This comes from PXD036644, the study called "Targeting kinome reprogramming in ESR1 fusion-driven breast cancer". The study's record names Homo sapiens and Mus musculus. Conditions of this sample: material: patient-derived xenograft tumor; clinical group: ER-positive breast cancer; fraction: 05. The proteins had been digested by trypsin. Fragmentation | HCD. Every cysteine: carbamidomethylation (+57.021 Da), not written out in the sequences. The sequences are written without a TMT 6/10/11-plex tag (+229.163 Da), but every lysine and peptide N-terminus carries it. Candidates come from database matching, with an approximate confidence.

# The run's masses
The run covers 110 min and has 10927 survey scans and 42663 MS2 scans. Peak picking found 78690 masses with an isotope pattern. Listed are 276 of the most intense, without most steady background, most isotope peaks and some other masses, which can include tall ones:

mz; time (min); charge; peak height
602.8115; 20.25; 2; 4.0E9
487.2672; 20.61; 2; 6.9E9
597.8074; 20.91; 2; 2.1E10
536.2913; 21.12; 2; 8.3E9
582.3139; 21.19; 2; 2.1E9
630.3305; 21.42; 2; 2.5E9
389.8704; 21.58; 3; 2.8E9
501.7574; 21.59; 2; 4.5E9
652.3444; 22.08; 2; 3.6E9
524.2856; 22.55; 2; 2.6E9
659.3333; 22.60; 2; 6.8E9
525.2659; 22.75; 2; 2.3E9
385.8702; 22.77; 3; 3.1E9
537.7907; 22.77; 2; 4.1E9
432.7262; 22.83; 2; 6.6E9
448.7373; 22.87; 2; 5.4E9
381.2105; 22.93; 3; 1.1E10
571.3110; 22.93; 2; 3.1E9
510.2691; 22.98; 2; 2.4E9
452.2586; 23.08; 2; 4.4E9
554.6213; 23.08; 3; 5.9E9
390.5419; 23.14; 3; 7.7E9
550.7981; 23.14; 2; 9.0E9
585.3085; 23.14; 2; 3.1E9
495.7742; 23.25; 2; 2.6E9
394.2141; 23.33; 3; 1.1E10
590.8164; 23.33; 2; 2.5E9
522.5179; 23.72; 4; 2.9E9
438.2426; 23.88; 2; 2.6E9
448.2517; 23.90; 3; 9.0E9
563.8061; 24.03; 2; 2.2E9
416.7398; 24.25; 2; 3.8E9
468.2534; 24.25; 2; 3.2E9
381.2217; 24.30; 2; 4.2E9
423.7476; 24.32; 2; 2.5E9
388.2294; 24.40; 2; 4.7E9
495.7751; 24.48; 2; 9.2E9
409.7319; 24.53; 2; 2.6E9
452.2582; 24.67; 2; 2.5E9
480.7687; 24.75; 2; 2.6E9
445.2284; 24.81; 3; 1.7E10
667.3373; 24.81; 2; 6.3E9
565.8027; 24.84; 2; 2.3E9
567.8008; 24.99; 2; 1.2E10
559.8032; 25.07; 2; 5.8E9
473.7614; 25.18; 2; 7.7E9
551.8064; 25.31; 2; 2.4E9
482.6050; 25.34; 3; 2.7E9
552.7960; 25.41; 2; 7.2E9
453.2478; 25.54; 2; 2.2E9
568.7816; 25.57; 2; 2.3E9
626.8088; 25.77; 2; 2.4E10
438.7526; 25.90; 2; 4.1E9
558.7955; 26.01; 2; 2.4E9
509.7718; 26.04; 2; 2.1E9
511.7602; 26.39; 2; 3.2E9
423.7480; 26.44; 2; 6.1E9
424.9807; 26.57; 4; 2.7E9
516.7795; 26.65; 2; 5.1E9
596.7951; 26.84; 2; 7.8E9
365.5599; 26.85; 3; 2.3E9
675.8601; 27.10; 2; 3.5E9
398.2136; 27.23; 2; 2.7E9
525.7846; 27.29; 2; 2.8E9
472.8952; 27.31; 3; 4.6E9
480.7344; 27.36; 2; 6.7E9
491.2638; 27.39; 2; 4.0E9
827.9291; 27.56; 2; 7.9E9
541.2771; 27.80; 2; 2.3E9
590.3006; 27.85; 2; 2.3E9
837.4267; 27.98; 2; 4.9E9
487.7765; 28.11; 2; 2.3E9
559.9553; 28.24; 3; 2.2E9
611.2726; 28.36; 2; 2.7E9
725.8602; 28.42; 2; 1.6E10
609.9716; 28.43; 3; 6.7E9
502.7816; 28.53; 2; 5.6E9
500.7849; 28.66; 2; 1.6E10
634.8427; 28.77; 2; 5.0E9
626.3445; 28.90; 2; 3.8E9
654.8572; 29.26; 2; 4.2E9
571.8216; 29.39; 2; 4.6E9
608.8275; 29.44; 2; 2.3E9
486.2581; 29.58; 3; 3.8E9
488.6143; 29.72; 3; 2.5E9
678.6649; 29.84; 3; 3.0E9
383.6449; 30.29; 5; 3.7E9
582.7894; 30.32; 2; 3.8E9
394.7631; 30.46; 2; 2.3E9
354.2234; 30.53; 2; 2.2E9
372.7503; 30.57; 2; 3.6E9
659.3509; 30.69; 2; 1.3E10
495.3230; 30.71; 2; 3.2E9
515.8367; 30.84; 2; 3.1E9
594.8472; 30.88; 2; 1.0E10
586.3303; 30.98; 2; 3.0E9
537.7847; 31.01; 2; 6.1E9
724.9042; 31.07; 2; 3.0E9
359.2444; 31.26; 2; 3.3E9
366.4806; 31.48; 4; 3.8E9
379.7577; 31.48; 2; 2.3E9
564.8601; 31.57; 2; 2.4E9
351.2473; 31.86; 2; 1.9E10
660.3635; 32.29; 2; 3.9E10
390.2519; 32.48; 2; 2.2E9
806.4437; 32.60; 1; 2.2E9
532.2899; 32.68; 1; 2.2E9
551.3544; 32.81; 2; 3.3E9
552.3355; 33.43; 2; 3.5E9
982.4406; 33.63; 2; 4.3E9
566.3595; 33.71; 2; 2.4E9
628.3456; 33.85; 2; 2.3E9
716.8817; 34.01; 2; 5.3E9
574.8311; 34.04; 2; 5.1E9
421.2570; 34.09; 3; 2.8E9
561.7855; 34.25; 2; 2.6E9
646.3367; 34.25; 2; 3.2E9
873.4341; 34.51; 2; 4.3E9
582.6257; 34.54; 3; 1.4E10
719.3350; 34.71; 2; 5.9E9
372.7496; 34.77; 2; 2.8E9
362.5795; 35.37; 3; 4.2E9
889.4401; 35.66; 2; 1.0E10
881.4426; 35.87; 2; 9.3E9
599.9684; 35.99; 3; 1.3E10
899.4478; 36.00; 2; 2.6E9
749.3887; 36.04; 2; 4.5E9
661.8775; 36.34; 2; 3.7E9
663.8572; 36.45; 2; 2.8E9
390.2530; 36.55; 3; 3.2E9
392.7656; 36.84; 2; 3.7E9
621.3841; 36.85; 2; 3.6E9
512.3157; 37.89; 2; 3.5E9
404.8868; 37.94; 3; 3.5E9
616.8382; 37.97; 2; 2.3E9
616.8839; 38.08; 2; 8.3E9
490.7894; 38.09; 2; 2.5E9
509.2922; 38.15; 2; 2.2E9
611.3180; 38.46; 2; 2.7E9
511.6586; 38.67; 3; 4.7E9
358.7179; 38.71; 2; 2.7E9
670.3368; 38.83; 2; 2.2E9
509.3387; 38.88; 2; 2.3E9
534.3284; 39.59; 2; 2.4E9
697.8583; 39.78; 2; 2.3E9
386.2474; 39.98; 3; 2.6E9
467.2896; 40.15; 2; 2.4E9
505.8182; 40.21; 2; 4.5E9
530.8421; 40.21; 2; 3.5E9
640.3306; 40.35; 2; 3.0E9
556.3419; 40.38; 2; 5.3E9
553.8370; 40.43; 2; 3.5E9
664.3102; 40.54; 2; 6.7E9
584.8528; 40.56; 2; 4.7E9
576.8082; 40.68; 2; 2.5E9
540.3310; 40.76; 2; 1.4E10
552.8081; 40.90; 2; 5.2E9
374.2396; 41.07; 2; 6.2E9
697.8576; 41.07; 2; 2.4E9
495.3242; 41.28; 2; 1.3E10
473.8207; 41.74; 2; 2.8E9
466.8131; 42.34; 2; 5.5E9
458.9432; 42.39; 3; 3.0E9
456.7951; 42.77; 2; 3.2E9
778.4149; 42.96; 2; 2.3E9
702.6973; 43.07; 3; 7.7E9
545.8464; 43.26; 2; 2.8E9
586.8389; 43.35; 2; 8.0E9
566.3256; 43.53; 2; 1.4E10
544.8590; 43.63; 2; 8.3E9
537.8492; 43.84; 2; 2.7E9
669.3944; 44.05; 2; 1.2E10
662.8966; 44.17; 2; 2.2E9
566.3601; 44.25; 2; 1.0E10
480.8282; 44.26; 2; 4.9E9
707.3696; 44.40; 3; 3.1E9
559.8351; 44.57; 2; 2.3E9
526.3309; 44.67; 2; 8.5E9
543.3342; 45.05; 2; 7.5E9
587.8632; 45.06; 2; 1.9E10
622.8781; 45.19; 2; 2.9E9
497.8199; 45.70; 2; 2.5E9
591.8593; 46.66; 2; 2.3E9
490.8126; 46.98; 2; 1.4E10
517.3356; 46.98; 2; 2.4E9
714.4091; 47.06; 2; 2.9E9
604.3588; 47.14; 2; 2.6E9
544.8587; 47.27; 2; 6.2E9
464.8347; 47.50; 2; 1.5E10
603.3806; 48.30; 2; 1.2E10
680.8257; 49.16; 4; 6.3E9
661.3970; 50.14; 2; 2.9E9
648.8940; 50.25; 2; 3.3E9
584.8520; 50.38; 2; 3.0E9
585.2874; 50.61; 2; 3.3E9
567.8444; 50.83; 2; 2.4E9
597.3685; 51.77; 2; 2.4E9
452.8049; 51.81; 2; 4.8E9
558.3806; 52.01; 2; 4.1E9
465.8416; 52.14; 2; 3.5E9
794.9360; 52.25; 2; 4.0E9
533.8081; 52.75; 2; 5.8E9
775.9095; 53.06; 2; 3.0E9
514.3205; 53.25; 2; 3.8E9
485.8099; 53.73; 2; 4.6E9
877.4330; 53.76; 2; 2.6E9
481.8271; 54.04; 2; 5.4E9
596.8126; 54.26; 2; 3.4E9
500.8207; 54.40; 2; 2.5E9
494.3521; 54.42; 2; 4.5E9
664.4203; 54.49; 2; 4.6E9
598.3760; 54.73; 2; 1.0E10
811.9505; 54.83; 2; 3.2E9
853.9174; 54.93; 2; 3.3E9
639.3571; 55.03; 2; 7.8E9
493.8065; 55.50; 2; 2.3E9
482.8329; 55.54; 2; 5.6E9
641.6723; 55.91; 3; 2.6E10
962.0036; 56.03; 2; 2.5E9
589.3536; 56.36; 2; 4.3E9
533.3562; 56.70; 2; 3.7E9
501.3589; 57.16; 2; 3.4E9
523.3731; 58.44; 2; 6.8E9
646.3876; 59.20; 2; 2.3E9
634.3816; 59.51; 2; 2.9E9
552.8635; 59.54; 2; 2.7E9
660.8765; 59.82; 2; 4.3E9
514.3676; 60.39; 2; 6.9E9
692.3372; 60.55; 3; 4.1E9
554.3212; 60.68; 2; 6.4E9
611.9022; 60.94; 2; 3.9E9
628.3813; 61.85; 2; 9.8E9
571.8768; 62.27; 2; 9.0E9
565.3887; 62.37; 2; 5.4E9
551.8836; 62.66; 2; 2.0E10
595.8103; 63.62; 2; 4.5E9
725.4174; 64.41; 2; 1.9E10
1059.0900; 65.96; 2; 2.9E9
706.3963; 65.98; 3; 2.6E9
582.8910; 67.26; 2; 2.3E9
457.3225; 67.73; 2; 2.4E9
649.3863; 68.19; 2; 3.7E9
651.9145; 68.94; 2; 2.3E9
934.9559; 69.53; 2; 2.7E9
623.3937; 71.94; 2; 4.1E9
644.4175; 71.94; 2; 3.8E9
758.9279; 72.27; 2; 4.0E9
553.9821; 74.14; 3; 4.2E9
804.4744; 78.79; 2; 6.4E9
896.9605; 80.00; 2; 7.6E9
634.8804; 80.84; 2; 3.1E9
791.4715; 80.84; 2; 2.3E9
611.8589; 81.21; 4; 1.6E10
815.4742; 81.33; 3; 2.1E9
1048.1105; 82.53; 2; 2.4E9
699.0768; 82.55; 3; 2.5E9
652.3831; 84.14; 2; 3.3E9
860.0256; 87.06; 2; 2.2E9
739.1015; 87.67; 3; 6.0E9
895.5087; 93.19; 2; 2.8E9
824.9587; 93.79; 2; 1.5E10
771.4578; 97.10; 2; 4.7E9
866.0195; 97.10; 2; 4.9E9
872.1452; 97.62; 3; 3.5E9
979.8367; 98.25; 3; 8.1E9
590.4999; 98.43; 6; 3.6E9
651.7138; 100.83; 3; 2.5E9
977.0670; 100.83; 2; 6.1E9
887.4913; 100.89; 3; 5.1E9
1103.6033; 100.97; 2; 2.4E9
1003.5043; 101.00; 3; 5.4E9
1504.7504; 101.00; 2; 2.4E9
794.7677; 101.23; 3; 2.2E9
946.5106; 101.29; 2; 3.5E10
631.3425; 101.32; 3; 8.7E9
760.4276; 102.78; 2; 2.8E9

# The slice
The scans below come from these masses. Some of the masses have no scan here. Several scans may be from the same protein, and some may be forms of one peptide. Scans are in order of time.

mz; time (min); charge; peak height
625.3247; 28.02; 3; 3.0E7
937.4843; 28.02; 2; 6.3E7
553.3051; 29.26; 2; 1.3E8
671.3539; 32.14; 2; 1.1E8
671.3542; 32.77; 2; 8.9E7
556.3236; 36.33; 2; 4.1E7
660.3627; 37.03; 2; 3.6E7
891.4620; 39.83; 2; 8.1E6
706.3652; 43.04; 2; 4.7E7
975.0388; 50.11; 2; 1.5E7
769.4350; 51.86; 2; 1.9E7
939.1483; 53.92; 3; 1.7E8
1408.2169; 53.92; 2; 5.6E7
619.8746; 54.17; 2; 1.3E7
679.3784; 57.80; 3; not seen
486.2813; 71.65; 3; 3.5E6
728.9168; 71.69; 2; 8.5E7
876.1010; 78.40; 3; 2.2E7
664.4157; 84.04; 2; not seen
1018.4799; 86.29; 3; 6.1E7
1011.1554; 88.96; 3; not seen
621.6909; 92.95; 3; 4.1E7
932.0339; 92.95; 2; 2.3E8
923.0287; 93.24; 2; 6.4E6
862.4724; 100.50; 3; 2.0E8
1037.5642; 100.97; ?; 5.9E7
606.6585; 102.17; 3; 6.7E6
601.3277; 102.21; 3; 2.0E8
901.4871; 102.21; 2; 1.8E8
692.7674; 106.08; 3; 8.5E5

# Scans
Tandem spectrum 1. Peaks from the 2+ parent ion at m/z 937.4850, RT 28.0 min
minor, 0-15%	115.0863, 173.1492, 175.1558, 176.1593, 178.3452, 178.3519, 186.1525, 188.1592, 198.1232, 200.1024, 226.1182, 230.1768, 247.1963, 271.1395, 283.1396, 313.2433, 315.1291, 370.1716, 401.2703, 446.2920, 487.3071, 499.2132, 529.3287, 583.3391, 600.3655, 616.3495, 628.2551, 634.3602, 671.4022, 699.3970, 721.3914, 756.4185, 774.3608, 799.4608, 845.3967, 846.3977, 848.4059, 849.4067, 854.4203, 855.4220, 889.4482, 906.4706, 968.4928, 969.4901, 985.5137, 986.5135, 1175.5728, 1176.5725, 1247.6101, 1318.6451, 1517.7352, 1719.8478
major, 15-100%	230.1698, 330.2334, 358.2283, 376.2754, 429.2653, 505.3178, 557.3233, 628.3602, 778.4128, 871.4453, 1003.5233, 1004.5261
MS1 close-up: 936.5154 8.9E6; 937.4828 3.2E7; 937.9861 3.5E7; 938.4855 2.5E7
Likeliest peptide: QAQAAGDPQGSEEK - high, 99%
Fragment annotation:
376.2754: y1
505.3178: y2
634.3602: y3
721.3914: y4
778.4128: y5
906.4706: y6
1003.5233: y7
1175.5728: y9
358.2283: b1
429.2653: b2
557.3233: b3
628.3602: b4
699.3970: b5
756.4185: b6
871.4453: b7
968.4928: b8
487.3071: y2-H2O
616.3495: y3-H2O
889.4482: y6-NH3
985.5137: y7-H2O
854.4203: b7-NH3
330.2334: a1
401.2703: a2
529.3287: a3
600.3655: a4
671.4022: a5
198.1232: internal PQ-CO
200.1024: internal AQ
226.1182: internal PQ
271.1395: internal AQA
283.1396: internal PQG
315.1291: internal AAGD
370.1716: internal PQGS
499.2132: internal PQGSE
628.2551: internal PQGSEE
230.1698: cleaved tag
855.4220: b7-NH3 13C
969.4901: b8 13C
1004.5261: y7 13C

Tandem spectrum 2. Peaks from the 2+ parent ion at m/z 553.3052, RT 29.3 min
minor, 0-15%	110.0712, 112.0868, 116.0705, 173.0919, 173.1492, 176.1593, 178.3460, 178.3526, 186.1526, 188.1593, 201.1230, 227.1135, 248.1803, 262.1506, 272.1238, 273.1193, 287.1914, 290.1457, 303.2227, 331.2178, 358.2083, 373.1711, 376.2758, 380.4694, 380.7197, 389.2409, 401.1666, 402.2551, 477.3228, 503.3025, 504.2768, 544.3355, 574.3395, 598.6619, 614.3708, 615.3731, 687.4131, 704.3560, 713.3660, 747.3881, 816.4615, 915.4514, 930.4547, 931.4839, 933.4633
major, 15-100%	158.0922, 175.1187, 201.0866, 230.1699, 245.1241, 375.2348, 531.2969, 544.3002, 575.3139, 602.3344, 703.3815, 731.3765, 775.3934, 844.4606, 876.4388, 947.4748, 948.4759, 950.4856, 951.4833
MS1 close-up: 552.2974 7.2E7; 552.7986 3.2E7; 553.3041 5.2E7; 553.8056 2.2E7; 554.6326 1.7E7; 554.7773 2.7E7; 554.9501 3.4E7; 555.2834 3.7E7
Likeliest peptide: TAEAELSR - high, 99%
Fragment annotation:
175.1187: y1
262.1506: y2
375.2348: y3
504.2768: y4
575.3139: y5
704.3560: y6
775.3934: y7
331.2178: b1
402.2551: b2
531.2969: b3
602.3344: b4
731.3765: b5
844.4606: b6
931.4839: b7
158.0922: y1-NH3
245.1241: y2-NH3
358.2083: y3-NH3
713.3660: b5-H2O
303.2227: a1
503.3025: a3
574.3395: a4
703.3815: a5
816.4615: a6
544.3002: prec-H2O++
173.0919: internal AE-CO
201.0866: internal AE
201.1230: internal LS
272.1238: internal AEA
401.1666: internal AEAE
112.0868: imm(R-NH3)
230.1699: cleaved tag

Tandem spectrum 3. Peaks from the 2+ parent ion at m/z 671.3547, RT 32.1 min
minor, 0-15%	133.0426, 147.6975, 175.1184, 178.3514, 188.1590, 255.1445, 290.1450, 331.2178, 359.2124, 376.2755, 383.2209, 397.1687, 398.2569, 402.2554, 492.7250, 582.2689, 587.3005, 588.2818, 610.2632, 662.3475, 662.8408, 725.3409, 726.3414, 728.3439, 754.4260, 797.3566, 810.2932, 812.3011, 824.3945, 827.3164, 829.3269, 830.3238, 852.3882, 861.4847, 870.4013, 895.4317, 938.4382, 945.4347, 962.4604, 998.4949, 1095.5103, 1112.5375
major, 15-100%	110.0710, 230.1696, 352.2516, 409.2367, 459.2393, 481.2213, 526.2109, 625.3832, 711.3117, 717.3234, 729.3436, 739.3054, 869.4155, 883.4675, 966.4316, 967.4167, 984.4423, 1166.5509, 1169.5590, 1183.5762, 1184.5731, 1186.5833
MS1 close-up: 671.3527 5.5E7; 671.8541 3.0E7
Likeliest peptide: NDEELNK plus a sodium ion in place of a proton (+21.982 Da), site not determined - low, 40%; or anything else - low, 60%
Fragment annotation:
376.2755: y1
754.4260: y4
883.4675: y5
998.4949: y6
459.2393: b2
588.2818: b3
739.3054: b4
852.3882: b5
966.4316: b6
711.3117: a4
824.3945: a5
938.4382: a6
662.3475: prec-H2O++
662.8408: prec-NH3++
230.1696: cleaved tag

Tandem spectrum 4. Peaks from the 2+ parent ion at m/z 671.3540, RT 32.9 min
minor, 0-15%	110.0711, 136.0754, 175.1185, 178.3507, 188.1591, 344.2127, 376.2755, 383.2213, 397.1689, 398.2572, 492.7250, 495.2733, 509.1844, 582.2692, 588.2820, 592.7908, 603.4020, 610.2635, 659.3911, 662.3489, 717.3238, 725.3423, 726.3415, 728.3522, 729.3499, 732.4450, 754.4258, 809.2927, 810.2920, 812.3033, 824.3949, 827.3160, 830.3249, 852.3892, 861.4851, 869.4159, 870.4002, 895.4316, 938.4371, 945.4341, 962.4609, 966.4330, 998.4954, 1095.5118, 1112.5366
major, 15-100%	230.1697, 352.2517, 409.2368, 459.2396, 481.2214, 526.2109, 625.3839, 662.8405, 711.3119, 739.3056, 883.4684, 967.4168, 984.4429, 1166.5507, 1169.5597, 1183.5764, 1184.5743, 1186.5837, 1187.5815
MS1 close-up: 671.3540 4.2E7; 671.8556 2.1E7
Likeliest peptide: NDEELNK plus a sodium ion in place of a proton (+21.982 Da), site not determined - low, 40%; or anything else - low, 60%
Fragment annotation:
376.2755: y1
603.4020: y3
754.4258: y4
883.4684: y5
998.4954: y6
344.2127: b1
459.2396: b2
588.2820: b3
739.3056: b4
852.3892: b5
966.4330: b6
711.3119: a4
824.3949: a5
938.4371: a6
662.3489: prec-H2O++
662.8405: prec-NH3++
230.1697: cleaved tag

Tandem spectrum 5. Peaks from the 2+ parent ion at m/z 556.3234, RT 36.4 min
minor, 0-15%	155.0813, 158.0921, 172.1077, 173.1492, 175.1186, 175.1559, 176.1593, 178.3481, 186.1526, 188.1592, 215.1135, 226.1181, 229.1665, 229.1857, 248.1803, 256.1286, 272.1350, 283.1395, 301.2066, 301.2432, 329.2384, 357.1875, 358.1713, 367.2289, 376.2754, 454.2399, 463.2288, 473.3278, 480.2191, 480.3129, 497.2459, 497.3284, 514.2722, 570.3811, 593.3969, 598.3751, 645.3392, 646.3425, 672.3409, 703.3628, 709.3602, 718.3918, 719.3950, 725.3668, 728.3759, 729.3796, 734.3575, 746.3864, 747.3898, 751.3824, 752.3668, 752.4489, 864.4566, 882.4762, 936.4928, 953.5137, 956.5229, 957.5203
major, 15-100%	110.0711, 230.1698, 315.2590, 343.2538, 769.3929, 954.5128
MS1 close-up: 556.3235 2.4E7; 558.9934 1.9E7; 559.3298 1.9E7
Likeliest peptide: IPGTPGAGGR - high, 99%
Fragment annotation:
175.1186: y1
514.2722: y6
672.3409: y8
769.3929: y9
343.2538: b1
497.3284: b3
598.3751: b4
752.4489: b6
158.0921: y1-NH3
215.1135: y2-NH3
272.1350: y3-NH3
497.2459: y6-NH3
751.3824: y9-H2O
752.3668: y9-NH3
315.2590: a1
570.3811: a4
226.1181: internal PGA
256.1286: internal PGT
283.1395: internal PGAG
230.1698: cleaved tag

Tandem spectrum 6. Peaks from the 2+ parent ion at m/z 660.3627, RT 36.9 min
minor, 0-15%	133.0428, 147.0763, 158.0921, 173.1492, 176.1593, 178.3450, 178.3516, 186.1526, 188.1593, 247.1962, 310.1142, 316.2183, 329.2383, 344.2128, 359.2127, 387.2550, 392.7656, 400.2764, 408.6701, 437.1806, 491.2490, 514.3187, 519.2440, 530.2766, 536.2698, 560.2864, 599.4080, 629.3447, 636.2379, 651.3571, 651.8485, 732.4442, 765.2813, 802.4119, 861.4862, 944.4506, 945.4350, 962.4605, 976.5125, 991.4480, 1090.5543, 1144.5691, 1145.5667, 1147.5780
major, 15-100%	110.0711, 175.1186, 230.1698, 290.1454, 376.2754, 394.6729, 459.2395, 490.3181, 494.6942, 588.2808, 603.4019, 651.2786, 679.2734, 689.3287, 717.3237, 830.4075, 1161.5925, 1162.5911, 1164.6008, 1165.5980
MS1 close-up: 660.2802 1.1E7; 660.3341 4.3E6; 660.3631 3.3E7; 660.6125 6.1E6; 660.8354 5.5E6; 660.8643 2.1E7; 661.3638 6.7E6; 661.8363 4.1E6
Likeliest peptide: NDEELNK - high, 99%
Fragment annotation:
376.2754: y1
490.3181: y2
603.4019: y3
732.4442: y4
861.4862: y5
976.5125: y6
344.2128: b1
459.2395: b2
588.2808: b3
717.3237: b4
830.4075: b5
944.4506: b6
316.2183: a1
560.2864: a3
689.3287: a4
802.4119: a5
651.3571: prec-H2O++
651.8485: prec-NH3++
230.1698: cleaved tag
Probable co-eluting peptide: ECCHGDLLECADDR (3+, m/z 660.28): y1 175.1186, y2 290.1454, b2 519.2440, y5 636.2379, b3 679.2734, y6 765.2813, y8 991.4480

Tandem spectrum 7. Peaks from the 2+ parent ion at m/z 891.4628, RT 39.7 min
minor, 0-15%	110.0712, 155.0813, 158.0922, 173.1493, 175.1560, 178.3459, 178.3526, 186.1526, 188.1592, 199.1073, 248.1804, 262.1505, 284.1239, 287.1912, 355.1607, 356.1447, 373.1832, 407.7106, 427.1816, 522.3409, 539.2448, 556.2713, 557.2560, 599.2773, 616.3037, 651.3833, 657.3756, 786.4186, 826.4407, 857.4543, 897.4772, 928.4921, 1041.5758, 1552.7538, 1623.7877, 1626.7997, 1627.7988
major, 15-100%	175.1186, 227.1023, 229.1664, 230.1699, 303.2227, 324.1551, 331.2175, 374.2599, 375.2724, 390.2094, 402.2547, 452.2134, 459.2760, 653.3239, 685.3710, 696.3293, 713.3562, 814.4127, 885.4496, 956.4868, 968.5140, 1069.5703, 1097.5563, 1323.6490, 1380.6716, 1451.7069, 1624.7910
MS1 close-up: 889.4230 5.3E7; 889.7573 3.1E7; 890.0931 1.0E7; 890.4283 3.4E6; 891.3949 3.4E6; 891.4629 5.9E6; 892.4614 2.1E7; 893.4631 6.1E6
Likeliest peptide: TAGPEEAALPPEQSR - high, 99%
Fragment annotation:
175.1186: y1
262.1505: y2
390.2094: y3
616.3037: y5
713.3562: y6
826.4407: y7
897.4772: y8
968.5140: y9
1097.5563: y10
1323.6490: y12
1380.6716: y13
1451.7069: y14
331.2175: b1
402.2547: b2
459.2760: b3
685.3710: b5
814.4127: b6
885.4496: b7
956.4868: b8
1069.5703: b9
158.0922: y1-NH3
373.1832: y3-NH3
599.2773: y5-NH3
696.3293: y6-NH3
653.3239: y12-H2O++
303.2227: a1
374.2599: a2
657.3756: a5
786.4186: a6
857.4543: a7
928.4921: a8
1041.5758: a9
155.0813: internal GP
199.1073: internal PE-CO
227.1023: internal PE
284.1239: internal GPE
324.1551: internal PPE
355.1607: internal PEQ
356.1447: internal PEE
427.1816: internal PEEA
452.2134: internal PPEQ
539.2448: internal PPEQS
230.1699: cleaved tag

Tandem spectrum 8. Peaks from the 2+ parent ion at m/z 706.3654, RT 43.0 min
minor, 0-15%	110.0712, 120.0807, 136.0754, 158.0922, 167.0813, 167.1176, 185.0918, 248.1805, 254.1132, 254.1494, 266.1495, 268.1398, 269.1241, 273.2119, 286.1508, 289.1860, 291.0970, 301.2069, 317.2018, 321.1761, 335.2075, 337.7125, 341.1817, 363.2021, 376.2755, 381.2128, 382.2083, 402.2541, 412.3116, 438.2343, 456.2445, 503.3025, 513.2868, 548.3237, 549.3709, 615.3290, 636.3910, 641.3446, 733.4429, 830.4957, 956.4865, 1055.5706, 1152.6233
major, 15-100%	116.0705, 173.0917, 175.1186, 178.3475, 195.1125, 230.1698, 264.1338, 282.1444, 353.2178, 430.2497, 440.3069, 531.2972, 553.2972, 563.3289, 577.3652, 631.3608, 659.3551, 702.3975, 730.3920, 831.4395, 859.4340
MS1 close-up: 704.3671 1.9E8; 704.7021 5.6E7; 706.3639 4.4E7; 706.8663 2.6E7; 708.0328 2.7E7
Likeliest peptide: AETQAEPPSVGP - high, 99%
Fragment annotation:
116.0705: y1
173.0917: y2
456.2445: y5
553.2972: y6
301.2069: b1
430.2497: b2
531.2972: b3
659.3551: b4
730.3920: b5
859.4340: b6
956.4865: b7
254.1494: y3-H2O
341.1817: y4-H2O
438.2343: y5-H2O
513.2868: b3-H2O
641.3446: b4-H2O
273.2119: a1
402.2541: a2
503.3025: a3
631.3608: a4
702.3975: a5
831.4395: a6
167.0813: internal PS-H2O
167.1176: internal PP-CO
185.0918: internal PS
195.1125: internal PP
264.1338: internal PPS-H2O
282.1444: internal PPS
381.2128: internal PPSV
230.1698: cleaved tag

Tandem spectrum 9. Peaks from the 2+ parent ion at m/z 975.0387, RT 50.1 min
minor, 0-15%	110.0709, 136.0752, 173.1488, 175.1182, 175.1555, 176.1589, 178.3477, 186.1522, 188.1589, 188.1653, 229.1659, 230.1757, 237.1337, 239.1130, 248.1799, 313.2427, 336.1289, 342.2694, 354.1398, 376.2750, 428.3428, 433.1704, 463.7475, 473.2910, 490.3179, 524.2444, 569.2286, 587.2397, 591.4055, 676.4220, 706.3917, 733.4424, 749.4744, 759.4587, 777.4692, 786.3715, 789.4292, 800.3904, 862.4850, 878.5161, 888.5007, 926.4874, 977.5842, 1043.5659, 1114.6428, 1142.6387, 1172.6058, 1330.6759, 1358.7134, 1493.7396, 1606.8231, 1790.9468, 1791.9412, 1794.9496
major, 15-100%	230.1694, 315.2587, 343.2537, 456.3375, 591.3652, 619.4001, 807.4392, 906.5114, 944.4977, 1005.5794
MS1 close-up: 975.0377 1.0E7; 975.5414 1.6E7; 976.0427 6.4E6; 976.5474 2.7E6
Likeliest peptide: LLYGTEVHTDTNK - high, 99%
Fragment annotation:
376.2750: y1
490.3179: y2
591.3652: y3
706.3917: y4
807.4392: y5
944.4977: y6
1043.5659: y7
1172.6058: y8
1330.6759: y10
1493.7396: y11
1606.8231: y12
343.2537: b1
456.3375: b2
619.4001: b3
676.4220: b4
777.4692: b5
906.5114: b6
1005.5794: b7
1142.6387: b8
1358.7134: b10
473.2910: y2-NH3
789.4292: y5-H2O
926.4874: y6-H2O
463.7475: y6-H2O++
759.4587: b5-H2O
888.5007: b6-H2O
315.2587: a1
428.3428: a2
591.4055: a3
749.4744: a5
878.5161: a6
977.5842: a7
1114.6428: a8
237.1337: internal VH
239.1130: internal HT
336.1289: internal HTD-H2O
354.1398: internal HTD
110.0709: imm(H)
136.0752: imm(Y)
230.1694: cleaved tag

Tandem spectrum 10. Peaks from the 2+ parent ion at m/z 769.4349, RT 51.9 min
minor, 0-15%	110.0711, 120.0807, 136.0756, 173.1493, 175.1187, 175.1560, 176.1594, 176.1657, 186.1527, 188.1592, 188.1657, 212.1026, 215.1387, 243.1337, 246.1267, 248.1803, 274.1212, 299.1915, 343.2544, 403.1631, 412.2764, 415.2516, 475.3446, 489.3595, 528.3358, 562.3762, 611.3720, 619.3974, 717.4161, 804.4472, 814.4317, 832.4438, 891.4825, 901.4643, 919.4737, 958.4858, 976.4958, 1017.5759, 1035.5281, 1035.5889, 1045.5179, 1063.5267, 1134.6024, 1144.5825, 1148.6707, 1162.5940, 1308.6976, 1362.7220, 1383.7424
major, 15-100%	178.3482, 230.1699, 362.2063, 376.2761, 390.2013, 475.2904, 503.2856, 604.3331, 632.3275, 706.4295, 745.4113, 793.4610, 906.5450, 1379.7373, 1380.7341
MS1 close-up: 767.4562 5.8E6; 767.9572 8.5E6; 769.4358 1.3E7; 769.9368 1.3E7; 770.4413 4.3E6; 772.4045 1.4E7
Likeliest peptide: CIELSSGSVK - high, 99%
Fragment annotation:
376.2761: y1
475.3446: y2
562.3762: y3
619.3974: y4
706.4295: y5
793.4610: y6
906.5450: y7
1035.5889: y8
1148.6707: y9
390.2013: b1
503.2856: b2
632.3275: b3
745.4113: b4
832.4438: b5
919.4737: b6
976.4958: b7
1063.5267: b8
1162.5940: b9
1017.5759: y8-H2O
814.4317: b5-H2O
901.4643: b6-H2O
958.4858: b7-H2O
1045.5179: b8-H2O
1144.5825: b9-H2O
362.2063: a1
475.2904: a2
604.3331: a3
717.4161: a4
804.4472: a5
891.4825: a6
1035.5281: a8
1134.6024: a9
215.1387: internal IE-CO
243.1337: internal IE
230.1699: cleaved tag

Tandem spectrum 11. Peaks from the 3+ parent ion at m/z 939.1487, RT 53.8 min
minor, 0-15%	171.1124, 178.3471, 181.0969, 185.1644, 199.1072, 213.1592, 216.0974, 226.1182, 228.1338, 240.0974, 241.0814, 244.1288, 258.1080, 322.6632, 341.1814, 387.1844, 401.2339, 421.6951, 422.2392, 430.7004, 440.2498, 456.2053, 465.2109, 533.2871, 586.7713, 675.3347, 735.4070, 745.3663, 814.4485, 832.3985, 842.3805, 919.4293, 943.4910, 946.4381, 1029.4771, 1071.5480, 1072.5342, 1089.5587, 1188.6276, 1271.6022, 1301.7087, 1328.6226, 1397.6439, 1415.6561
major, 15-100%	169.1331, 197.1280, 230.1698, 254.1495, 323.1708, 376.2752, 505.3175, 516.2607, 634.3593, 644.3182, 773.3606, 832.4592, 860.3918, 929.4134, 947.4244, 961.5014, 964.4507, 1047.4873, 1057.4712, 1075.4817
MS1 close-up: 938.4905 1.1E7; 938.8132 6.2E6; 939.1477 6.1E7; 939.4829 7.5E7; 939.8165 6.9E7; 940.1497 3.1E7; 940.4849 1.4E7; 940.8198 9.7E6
Likeliest peptide: GNDQESSQPVGSVIVQEPTEEK - high, 99%
Fragment annotation:
376.2752: y1
505.3175: y2
634.3593: y3
735.4070: y4
832.4592: y5
961.5014: y6
1089.5587: y7
1188.6276: y8
1301.7087: y9
401.2339: b2
516.2607: b3
644.3182: b4
773.3606: b5
860.3918: b6
947.4244: b7
1075.4817: b8
1271.6022: b10
1328.6226: b11
1415.6561: b12
814.4485: y5-H2O
943.4910: y6-H2O
1071.5480: y7-H2O
1072.5342: y7-NH3
842.3805: b6-H2O
929.4134: b7-H2O
1057.4712: b8-H2O
1397.6439: b12-H2O
745.3663: a5
832.3985: a6
919.4293: a7
1047.4873: a8
169.1331: internal PV-CO
171.1124: internal PT-CO
181.0969: internal PT-H2O
185.1644: internal VI-CO
197.1280: internal PV
199.1072: internal PT
213.1592: internal VI
216.0974: internal SQ
226.1182: internal QP
228.1338: internal VQ
240.0974: internal QE-H2O
244.1288: internal VGS
254.1495: internal PVG
258.1080: internal QE
341.1814: internal PVGS
440.2498: internal PVGSV
456.2053: internal QEPT
230.1698: cleaved tag

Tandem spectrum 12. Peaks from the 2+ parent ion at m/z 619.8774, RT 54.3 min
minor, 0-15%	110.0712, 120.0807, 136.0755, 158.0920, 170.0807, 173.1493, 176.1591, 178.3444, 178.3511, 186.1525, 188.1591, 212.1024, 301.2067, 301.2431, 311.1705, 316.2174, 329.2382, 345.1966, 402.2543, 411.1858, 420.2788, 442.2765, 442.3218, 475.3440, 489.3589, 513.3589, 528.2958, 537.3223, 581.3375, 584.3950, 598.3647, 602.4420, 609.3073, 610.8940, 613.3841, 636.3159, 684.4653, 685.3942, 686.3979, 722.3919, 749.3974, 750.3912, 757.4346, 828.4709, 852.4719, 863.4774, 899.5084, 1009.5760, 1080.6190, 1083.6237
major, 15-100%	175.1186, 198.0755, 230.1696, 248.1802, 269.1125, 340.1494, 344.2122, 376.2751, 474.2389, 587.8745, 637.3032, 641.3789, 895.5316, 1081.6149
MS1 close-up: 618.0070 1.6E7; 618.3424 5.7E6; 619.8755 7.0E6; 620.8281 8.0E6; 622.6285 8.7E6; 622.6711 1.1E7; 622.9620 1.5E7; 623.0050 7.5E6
Likeliest peptide: NPSIPNVLR - fairly high, 90%
Fragment annotation:
175.1186: y1
598.3647: y5
895.5316: y8
344.2122: b1
528.2958: b3
641.3789: b4
852.4719: b6
158.0920: y1-NH3
581.3375: y5-NH3
316.2174: a1
613.3841: a4
311.1705: internal PNV
230.1696: cleaved tag

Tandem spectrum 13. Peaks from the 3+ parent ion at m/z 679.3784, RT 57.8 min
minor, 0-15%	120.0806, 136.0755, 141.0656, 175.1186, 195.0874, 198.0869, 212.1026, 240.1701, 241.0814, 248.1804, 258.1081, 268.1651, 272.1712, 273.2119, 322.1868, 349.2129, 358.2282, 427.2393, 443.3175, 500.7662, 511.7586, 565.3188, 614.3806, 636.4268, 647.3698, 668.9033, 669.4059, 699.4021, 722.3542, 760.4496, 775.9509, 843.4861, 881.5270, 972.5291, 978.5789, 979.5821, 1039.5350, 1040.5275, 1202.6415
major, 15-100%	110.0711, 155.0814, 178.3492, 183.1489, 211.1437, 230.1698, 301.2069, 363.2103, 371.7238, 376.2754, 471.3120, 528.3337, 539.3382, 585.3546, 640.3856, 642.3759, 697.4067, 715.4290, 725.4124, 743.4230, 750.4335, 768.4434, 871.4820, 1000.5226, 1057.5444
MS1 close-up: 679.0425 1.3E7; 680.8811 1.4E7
Likeliest peptide: AGLGGGTQEGPLAGTYK via the M+1 peak - high, 99%
Fragment annotation:
376.2754: y1
539.3382: y2
640.3856: y3
697.4067: y4
768.4434: y5
881.5270: y6
978.5789: y7
301.2069: b1
358.2282: b2
471.3120: b3
528.3337: b4
585.3546: b5
642.3759: b6
743.4230: b7
871.4820: b8
1000.5226: b9
1057.5444: b10
750.4335: y5-H2O
725.4124: b7-H2O
1039.5350: b10-H2O
1040.5275: b10-NH3
273.2119: a1
443.3175: a3
614.3806: a6
715.4290: a7
843.4861: a8
972.5291: a9
155.0814: internal GP
183.1489: internal PL-CO
211.1437: internal PL
258.1081: internal QE
268.1651: internal GPL
136.0755: imm(Y)
230.1698: cleaved tag
979.5821: y7 13C

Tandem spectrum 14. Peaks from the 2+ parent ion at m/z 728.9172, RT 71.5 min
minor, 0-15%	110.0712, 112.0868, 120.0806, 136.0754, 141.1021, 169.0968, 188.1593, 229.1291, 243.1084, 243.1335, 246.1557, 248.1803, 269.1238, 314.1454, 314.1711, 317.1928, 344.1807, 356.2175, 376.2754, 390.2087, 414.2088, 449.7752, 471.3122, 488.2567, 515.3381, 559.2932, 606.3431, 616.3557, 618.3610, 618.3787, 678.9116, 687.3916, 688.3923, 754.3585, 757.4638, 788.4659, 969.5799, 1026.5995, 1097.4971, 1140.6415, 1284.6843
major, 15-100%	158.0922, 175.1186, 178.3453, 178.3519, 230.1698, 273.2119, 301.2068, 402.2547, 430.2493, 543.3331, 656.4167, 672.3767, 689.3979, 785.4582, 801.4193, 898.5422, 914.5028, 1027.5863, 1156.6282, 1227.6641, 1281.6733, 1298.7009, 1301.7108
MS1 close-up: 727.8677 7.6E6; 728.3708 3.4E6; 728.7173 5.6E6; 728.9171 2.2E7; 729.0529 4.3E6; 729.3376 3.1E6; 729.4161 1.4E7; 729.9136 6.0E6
Likeliest peptide: AEILELAGNAAR - high, 99%
Fragment annotation:
175.1186: y1
246.1557: y2
317.1928: y3
488.2567: y5
559.2932: y6
672.3767: y7
801.4193: y8
914.5028: y9
1027.5863: y10
1156.6282: y11
301.2068: b1
430.2493: b2
543.3331: b3
656.4167: b4
785.4582: b5
898.5422: b6
969.5799: b7
1026.5995: b8
1140.6415: b9
158.0922: y1-NH3
229.1291: y2-NH3
414.2088: y4-NH3
273.2119: a1
402.2547: a2
515.3381: a3
757.4638: a5
243.1084: internal AGN
243.1335: internal EI
314.1454: internal AGNA
314.1711: internal ELA
356.2175: internal EIL
112.0868: imm(R-NH3)
230.1698: cleaved tag

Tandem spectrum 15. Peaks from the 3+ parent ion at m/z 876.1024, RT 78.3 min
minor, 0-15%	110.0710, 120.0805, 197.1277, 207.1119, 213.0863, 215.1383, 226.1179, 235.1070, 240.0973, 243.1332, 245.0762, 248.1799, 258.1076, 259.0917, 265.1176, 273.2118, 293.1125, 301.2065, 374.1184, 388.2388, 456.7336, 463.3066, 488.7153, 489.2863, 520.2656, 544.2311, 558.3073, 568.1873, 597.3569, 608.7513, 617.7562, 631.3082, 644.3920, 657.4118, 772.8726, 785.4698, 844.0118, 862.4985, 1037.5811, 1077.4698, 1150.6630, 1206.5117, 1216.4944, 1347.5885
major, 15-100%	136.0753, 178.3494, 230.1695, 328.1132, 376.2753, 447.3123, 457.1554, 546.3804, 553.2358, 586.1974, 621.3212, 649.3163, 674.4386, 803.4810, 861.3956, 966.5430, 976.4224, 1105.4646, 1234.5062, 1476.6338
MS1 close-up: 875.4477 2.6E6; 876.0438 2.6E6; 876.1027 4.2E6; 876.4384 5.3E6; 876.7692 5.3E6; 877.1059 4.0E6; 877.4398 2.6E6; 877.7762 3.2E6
Likeliest peptide: ASTCPDDEEIELAYEQVAK - high, 99%
Fragment annotation:
376.2753: y1
447.3123: y2
546.3804: y3
674.4386: y4
803.4810: y5
966.5430: y6
1037.5811: y7
1150.6630: y8
301.2065: b1
388.2388: b2
489.2863: b3
649.3163: b4
861.3956: b6
976.4224: b7
1105.4646: b8
1234.5062: b9
1347.5885: b10
1476.6338: b11
657.4118: y4-NH3
785.4698: y5-H2O
631.3082: b4-H2O
1216.4944: b9-H2O
273.2118: a1
621.3212: a4
1077.4698: a8
1206.5117: a9
207.1119: internal AY-CO
213.0863: internal PD
215.1383: internal EI-CO
235.1070: internal AY
240.0973: internal EQ-H2O
243.1332: internal EI
245.0762: internal DE
258.1076: internal EQ
259.0917: internal EE
265.1176: internal YE-CO
293.1125: internal YE
328.1132: internal PDD
374.1184: internal DEE
457.1554: internal PDDE
586.1974: internal PDDEE
136.0753: imm(Y)
230.1695: cleaved tag

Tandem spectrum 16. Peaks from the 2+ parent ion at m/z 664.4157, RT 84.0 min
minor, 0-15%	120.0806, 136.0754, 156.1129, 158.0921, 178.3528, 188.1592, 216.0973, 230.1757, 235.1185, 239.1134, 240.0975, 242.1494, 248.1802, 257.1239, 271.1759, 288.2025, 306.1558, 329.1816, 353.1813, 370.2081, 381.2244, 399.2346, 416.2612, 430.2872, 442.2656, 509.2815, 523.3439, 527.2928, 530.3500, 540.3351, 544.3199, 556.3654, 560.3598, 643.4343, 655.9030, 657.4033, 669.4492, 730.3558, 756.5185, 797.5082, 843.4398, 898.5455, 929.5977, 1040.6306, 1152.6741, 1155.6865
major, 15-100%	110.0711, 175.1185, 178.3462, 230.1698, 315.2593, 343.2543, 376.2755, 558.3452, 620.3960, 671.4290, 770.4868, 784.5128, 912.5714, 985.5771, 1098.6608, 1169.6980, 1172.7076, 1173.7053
Likeliest peptide: LSQLIQQLR - high, 99%
Fragment annotation:
175.1185: y1
288.2025: y2
416.2612: y3
544.3199: y4
657.4033: y5
770.4868: y6
898.5455: y7
985.5771: y8
343.2543: b1
430.2872: b2
558.3452: b3
671.4290: b4
784.5128: b5
912.5714: b6
1040.6306: b7
158.0921: y1-NH3
271.1759: y2-NH3
399.2346: y3-NH3
527.2928: y4-NH3
540.3351: b3-H2O
315.2593: a1
530.3500: a3
643.4343: a4
756.5185: a5
655.9030: prec-NH3++
216.0973: internal SQ
242.1494: internal QL
257.1239: internal QQ
329.1816: internal SQL
370.2081: internal IQQ
442.2656: internal SQLI
230.1698: cleaved tag

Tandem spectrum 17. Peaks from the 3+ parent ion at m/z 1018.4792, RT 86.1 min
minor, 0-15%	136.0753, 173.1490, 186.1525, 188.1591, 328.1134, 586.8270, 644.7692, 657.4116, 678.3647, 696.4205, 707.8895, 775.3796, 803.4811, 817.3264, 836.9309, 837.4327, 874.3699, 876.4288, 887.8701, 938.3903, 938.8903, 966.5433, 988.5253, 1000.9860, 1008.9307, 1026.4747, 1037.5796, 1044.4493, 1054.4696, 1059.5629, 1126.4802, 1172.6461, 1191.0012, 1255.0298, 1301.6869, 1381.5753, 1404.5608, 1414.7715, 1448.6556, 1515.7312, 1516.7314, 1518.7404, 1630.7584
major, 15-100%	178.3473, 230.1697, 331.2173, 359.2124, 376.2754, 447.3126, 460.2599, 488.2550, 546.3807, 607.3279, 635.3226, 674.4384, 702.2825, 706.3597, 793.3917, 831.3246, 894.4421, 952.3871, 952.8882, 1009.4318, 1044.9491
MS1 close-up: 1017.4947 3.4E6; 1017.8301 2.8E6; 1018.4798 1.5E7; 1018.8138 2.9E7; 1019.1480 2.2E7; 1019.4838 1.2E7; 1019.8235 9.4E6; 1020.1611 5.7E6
Likeliest peptide: unidentified

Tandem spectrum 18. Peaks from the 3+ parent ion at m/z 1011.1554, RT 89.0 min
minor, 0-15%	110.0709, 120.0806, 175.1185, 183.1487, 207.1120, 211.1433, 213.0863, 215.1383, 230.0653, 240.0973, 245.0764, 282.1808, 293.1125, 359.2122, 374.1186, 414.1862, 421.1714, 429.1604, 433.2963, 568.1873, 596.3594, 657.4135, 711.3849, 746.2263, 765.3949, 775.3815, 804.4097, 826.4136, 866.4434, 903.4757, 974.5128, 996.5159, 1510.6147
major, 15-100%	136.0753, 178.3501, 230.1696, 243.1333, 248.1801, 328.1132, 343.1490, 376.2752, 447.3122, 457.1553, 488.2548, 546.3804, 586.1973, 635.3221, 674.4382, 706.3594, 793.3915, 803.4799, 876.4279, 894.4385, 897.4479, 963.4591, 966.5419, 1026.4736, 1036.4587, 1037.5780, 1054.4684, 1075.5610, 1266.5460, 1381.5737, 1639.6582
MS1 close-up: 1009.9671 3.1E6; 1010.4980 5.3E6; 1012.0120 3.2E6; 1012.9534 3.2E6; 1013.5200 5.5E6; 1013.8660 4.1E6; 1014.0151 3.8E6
Compared with scan 15, this peptide measures about 405.16 Da heavier. The peaks in common include scan 15's y1, y2, y3, y4, y5, y6 and y7. Moved by the same mass: that scan's b1 to 706.3594 (b4 here), b2 to 793.3915 (b5 here), b3 to 894.4385 (b6 here), b4 to 1054.4684 (b7 here), b6 to 1266.5460 (b9 here).
Likeliest peptide: EEFASTCPDDEEIELAYEQVAK - high, 99%
Fragment annotation:
376.2752: y1
447.3122: y2
546.3804: y3
674.4382: y4
803.4799: y5
966.5419: y6
1037.5780: y7
359.2122: b1
488.2548: b2
635.3221: b3
706.3594: b4
793.3915: b5
894.4385: b6
1054.4684: b7
1266.5460: b9
1381.5737: b10
1510.6147: b11
1639.6582: b12
657.4135: y4-NH3
775.3815: b5-H2O
876.4279: b6-H2O
1036.4587: b7-H2O
765.3949: a5
866.4434: a6
1026.4736: a7
213.0863: internal PD
215.1383: internal EI-CO
243.1333: internal EI
245.0764: internal DE
293.1125: internal YE
328.1132: internal PDD
374.1186: internal DEE
421.1714: internal YEQ
457.1553: internal PDDE
586.1973: internal PDDEE
120.0806: imm(F)
136.0753: imm(Y)
230.1696: cleaved tag

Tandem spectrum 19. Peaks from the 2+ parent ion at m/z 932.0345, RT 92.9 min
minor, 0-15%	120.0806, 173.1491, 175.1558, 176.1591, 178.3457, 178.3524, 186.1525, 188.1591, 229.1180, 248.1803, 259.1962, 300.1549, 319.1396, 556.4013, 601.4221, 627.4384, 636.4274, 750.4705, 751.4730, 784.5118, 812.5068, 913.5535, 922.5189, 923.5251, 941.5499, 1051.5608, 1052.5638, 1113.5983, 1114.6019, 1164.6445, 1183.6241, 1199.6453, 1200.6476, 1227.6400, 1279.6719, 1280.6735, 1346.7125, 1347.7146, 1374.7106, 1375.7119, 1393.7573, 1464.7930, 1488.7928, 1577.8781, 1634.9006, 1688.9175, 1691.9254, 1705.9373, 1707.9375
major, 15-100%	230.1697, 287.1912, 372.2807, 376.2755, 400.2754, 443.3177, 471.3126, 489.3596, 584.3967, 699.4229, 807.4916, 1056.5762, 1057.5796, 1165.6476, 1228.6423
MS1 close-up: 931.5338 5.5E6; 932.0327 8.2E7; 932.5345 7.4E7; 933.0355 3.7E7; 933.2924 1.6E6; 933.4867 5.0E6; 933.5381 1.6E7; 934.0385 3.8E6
Likeliest peptide: GLALDLEDGNFLK - high, 99%
Fragment annotation:
376.2755: y1
489.3596: y2
636.4274: y3
750.4705: y4
807.4916: y5
922.5189: y6
1051.5608: y7
1164.6445: y8
1279.6719: y9
287.1912: b1
400.2754: b2
471.3126: b3
584.3967: b4
699.4229: b5
812.5068: b6
941.5499: b7
1056.5762: b8
1113.5983: b9
1227.6400: b10
1374.7106: b11
259.1962: a1
372.2807: a2
443.3177: a3
556.4013: a4
784.5118: a6
913.5535: a7
1199.6453: a10
1346.7125: a11
923.5251: prec-NH3++
229.1180: internal LD
300.1549: internal ALD
319.1396: internal GNF
120.0806: imm(F)
230.1697: cleaved tag
1114.6019: b9 13C

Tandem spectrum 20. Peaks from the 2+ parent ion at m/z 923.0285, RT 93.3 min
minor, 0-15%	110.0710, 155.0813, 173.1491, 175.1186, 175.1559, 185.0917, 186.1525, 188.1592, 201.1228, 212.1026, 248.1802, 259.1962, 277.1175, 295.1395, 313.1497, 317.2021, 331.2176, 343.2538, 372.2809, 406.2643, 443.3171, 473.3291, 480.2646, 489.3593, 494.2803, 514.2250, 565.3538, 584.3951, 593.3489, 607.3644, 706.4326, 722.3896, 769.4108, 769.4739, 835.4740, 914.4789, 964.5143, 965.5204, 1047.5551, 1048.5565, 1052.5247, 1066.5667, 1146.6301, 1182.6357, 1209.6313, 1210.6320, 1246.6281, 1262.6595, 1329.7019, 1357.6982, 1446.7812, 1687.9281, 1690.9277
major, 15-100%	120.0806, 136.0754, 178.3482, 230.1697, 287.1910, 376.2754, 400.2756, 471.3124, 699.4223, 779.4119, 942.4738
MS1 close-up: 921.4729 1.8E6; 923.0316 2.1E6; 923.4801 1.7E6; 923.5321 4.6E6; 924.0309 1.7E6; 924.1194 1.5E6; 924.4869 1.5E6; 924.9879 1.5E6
Against scan 19, the neutral mass is about 18.01 Da lighter. The peaks in common include scan 19's b1, b2, b3, b4, b5, y1 and y2. Moved by the same mass: scan 19's b10 to 1209.6313, y8 to 1146.6301.
Likeliest peptide: GLALDLED(-h2o)GNFLK - medium, 75%; or GLALDLE(-h2o)DGNFLK - very low, 5%; or anything else - very low, 20%
These differ only in where the modification sits.
Fragment annotation, taking the likeliest candidate:
376.2754: y1
489.3593: y2
1146.6301: y8
287.1910: b1
400.2756: b2
471.3124: b3
584.3951: b4
699.4223: b5
1209.6313: b10
259.1962: a1
372.2809: a2
443.3171: a3
120.0806: imm(F)
230.1697: cleaved tag
1210.6320: b10 13C

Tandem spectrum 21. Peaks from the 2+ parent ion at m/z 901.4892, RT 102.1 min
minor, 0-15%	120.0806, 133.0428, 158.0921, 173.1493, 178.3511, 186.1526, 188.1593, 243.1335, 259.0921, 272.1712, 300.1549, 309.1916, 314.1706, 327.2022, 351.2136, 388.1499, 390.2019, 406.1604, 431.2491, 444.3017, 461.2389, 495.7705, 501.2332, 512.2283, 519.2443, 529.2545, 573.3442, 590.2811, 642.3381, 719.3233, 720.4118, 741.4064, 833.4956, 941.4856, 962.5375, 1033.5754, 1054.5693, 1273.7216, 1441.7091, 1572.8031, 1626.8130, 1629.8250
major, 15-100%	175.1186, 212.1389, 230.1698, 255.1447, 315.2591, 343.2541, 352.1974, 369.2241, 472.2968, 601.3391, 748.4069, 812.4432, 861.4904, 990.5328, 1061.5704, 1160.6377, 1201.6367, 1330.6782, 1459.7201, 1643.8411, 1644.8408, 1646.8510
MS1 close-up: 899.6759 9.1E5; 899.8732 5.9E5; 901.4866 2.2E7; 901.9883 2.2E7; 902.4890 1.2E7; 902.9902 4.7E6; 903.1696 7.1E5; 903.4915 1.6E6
Likeliest peptide: IEEFLEAVLCPPR - high, 99%
Fragment annotation:
175.1186: y1
272.1712: y2
369.2241: y3
529.2545: y4
642.3381: y5
741.4064: y6
812.4432: y7
941.4856: y8
1054.5693: y9
1201.6367: y10
1330.6782: y11
1459.7201: y12
343.2541: b1
472.2968: b2
601.3391: b3
748.4069: b4
861.4904: b5
990.5328: b6
1061.5704: b7
1160.6377: b8
1273.7216: b9
158.0921: y1-NH3
255.1447: y2-NH3
351.2136: y3-H2O
352.1974: y3-NH3
512.2283: y4-NH3
1441.7091: y12-H2O
315.2591: a1
444.3017: a2
573.3442: a3
720.4118: a4
833.4956: a5
962.5375: a6
1033.5754: a7
243.1335: internal LE
259.0921: internal EE
300.1549: internal EAV
314.1706: internal LEA
388.1499: internal EEF-H2O
390.2019: internal EFL
406.1604: internal EEF
461.2389: internal FLEA
519.2443: internal EEFL
120.0806: imm(F)
133.0428: imm(C(cam))
230.1698: cleaved tag

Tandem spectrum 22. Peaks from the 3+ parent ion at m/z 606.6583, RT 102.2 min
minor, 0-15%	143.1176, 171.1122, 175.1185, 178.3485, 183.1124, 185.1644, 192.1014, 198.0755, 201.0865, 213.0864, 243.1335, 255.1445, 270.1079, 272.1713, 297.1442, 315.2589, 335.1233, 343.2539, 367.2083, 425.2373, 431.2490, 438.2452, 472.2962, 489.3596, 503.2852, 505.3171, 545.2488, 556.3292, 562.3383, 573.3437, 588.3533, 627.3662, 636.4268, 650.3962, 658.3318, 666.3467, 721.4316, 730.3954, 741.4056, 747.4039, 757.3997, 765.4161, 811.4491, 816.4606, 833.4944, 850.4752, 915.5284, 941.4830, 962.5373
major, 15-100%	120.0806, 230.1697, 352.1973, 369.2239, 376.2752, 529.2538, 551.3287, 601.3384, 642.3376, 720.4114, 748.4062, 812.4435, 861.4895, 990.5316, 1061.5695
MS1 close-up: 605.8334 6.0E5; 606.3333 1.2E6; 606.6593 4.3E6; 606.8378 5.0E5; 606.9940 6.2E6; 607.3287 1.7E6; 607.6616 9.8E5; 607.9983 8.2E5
Likeliest peptide: unassigned

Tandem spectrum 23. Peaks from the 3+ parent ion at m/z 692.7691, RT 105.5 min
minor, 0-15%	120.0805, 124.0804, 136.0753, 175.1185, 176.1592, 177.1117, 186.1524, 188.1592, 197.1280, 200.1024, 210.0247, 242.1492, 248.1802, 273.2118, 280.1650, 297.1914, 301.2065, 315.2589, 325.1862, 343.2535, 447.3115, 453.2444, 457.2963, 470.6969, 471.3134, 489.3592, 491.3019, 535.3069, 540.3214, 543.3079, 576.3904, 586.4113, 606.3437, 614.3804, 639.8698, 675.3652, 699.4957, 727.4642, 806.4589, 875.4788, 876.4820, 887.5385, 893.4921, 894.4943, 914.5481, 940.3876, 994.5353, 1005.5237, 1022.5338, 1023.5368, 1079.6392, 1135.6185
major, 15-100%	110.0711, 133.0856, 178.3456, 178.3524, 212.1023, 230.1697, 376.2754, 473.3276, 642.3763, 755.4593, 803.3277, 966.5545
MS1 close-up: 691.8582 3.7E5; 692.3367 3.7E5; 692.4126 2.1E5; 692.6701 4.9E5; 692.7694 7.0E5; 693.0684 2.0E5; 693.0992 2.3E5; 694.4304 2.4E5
Likeliest peptide: AQGGVLPNIQAVLLPK - high, 99%
Fragment annotation:
376.2754: y1
473.3276: y2
586.4113: y3
699.4957: y4
301.2065: b1
543.3079: b4
642.3763: b5
755.4593: b6
966.5545: b8
1079.6392: b9
273.2118: a1
614.3804: a5
727.4642: a6
325.1862: internal LPN
453.2444: internal PNIQ
230.1697: cleaved tag

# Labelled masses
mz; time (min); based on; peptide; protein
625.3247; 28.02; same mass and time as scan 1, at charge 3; QAQAAGDPQGSEEK; SHROOM2
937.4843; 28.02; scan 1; QAQAAGDPQGSEEK; SHROOM2
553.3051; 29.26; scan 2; TAEAELSR; GOLGA3
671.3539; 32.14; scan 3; NDEELNK with a sodium ion in place of a proton (+21.982 Da); the site is not settled (only a guess); H2AC4 (or a close relative), if the peptide is right
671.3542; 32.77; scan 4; NDEELNK with a sodium ion in place of a proton (+21.982 Da) (unlocalised) (only a guess); H2AC4 (or a close relative), if the peptide is right
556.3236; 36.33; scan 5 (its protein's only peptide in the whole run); IPGTPGAGGR; TAF12 (rests on one peptide)
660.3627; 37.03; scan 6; NDEELNK; H2AC4 (or a close relative)
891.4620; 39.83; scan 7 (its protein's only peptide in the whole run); TAGPEEAALPPEQSR; TMX4 (rests on one peptide)
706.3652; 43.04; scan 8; AETQAEPPSVGP; COG8
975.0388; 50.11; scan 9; LLYGTEVHTDTNK; CLIC1
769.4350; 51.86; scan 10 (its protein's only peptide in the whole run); CIELSSGSVK; ATP1A3 (rests on one peptide)
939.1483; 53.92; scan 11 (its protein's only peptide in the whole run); GNDQESSQPVGSVIVQEPTEEK; PAGE2 (or a close relative) (rests on one peptide)
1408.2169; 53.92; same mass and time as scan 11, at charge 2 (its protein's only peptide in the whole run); GNDQESSQPVGSVIVQEPTEEK; PAGE2 (or a close relative) (rests on one peptide)
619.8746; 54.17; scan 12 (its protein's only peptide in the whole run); NPSIPNVLR; NAPEPLD (rests on one peptide)
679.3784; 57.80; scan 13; AGLGGGTQEGPLAGTYK via the M+1 peak; SHROOM2
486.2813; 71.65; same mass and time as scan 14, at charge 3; AEILELAGNAAR; H2AC4 (or a close relative)
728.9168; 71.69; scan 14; AEILELAGNAAR; H2AC4 (or a close relative)
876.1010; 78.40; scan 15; ASTCPDDEEIELAYEQVAK; CLIC1
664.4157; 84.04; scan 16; LSQLIQQLR; COG8
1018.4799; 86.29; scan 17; unlabelled; -
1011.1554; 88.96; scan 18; EEFASTCPDDEEIELAYEQVAK; CLIC1
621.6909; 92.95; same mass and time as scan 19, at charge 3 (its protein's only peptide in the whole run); GLALDLEDGNFLK; NT5DC1 (rests on one peptide)
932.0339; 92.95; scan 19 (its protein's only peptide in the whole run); GLALDLEDGNFLK; NT5DC1 (rests on one peptide)
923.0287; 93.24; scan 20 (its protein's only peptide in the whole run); GLALDLED(-h2o)GNFLK (site uncertain); NT5DC1 (rests on one peptide)
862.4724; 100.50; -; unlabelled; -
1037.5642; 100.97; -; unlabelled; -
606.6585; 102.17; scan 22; unlabelled; -
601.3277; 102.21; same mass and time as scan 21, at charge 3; IEEFLEAVLCPPR; CLIC1
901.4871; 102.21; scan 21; IEEFLEAVLCPPR; CLIC1
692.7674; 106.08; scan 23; AQGGVLPNIQAVLLPK; H2AC4 (or a close relative)

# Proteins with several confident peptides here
- Scans 1 and 13: 2 peptides of Protein Shroom2 (SHROOM2, Q13796). These scans cover residues 251-264 and 665-681 of its 1616 residues.
- Scans 6, 14 and 23: 3 peptides of Histone H2A type 1-B/E (H2AC4, P04908). These scans cover residues 61-72, 90-96 and 104-119 of its 130 residues. Each could also come from a close relative. Scans 3 and 4 may belong here too.
- Scans 8 and 16: 2 peptides of Conserved oligomeric Golgi complex subunit 8 (COG8, Q96MW5). These scans cover residues 209-217 and 601-612 of its 612 residues.
- Scans 9, 15, 18 and 21: 4 peptides of Chloride intracellular channel protein 1 (CLIC1, O00299). These scans cover residues 67-92 and 217-238 of its 241 residues.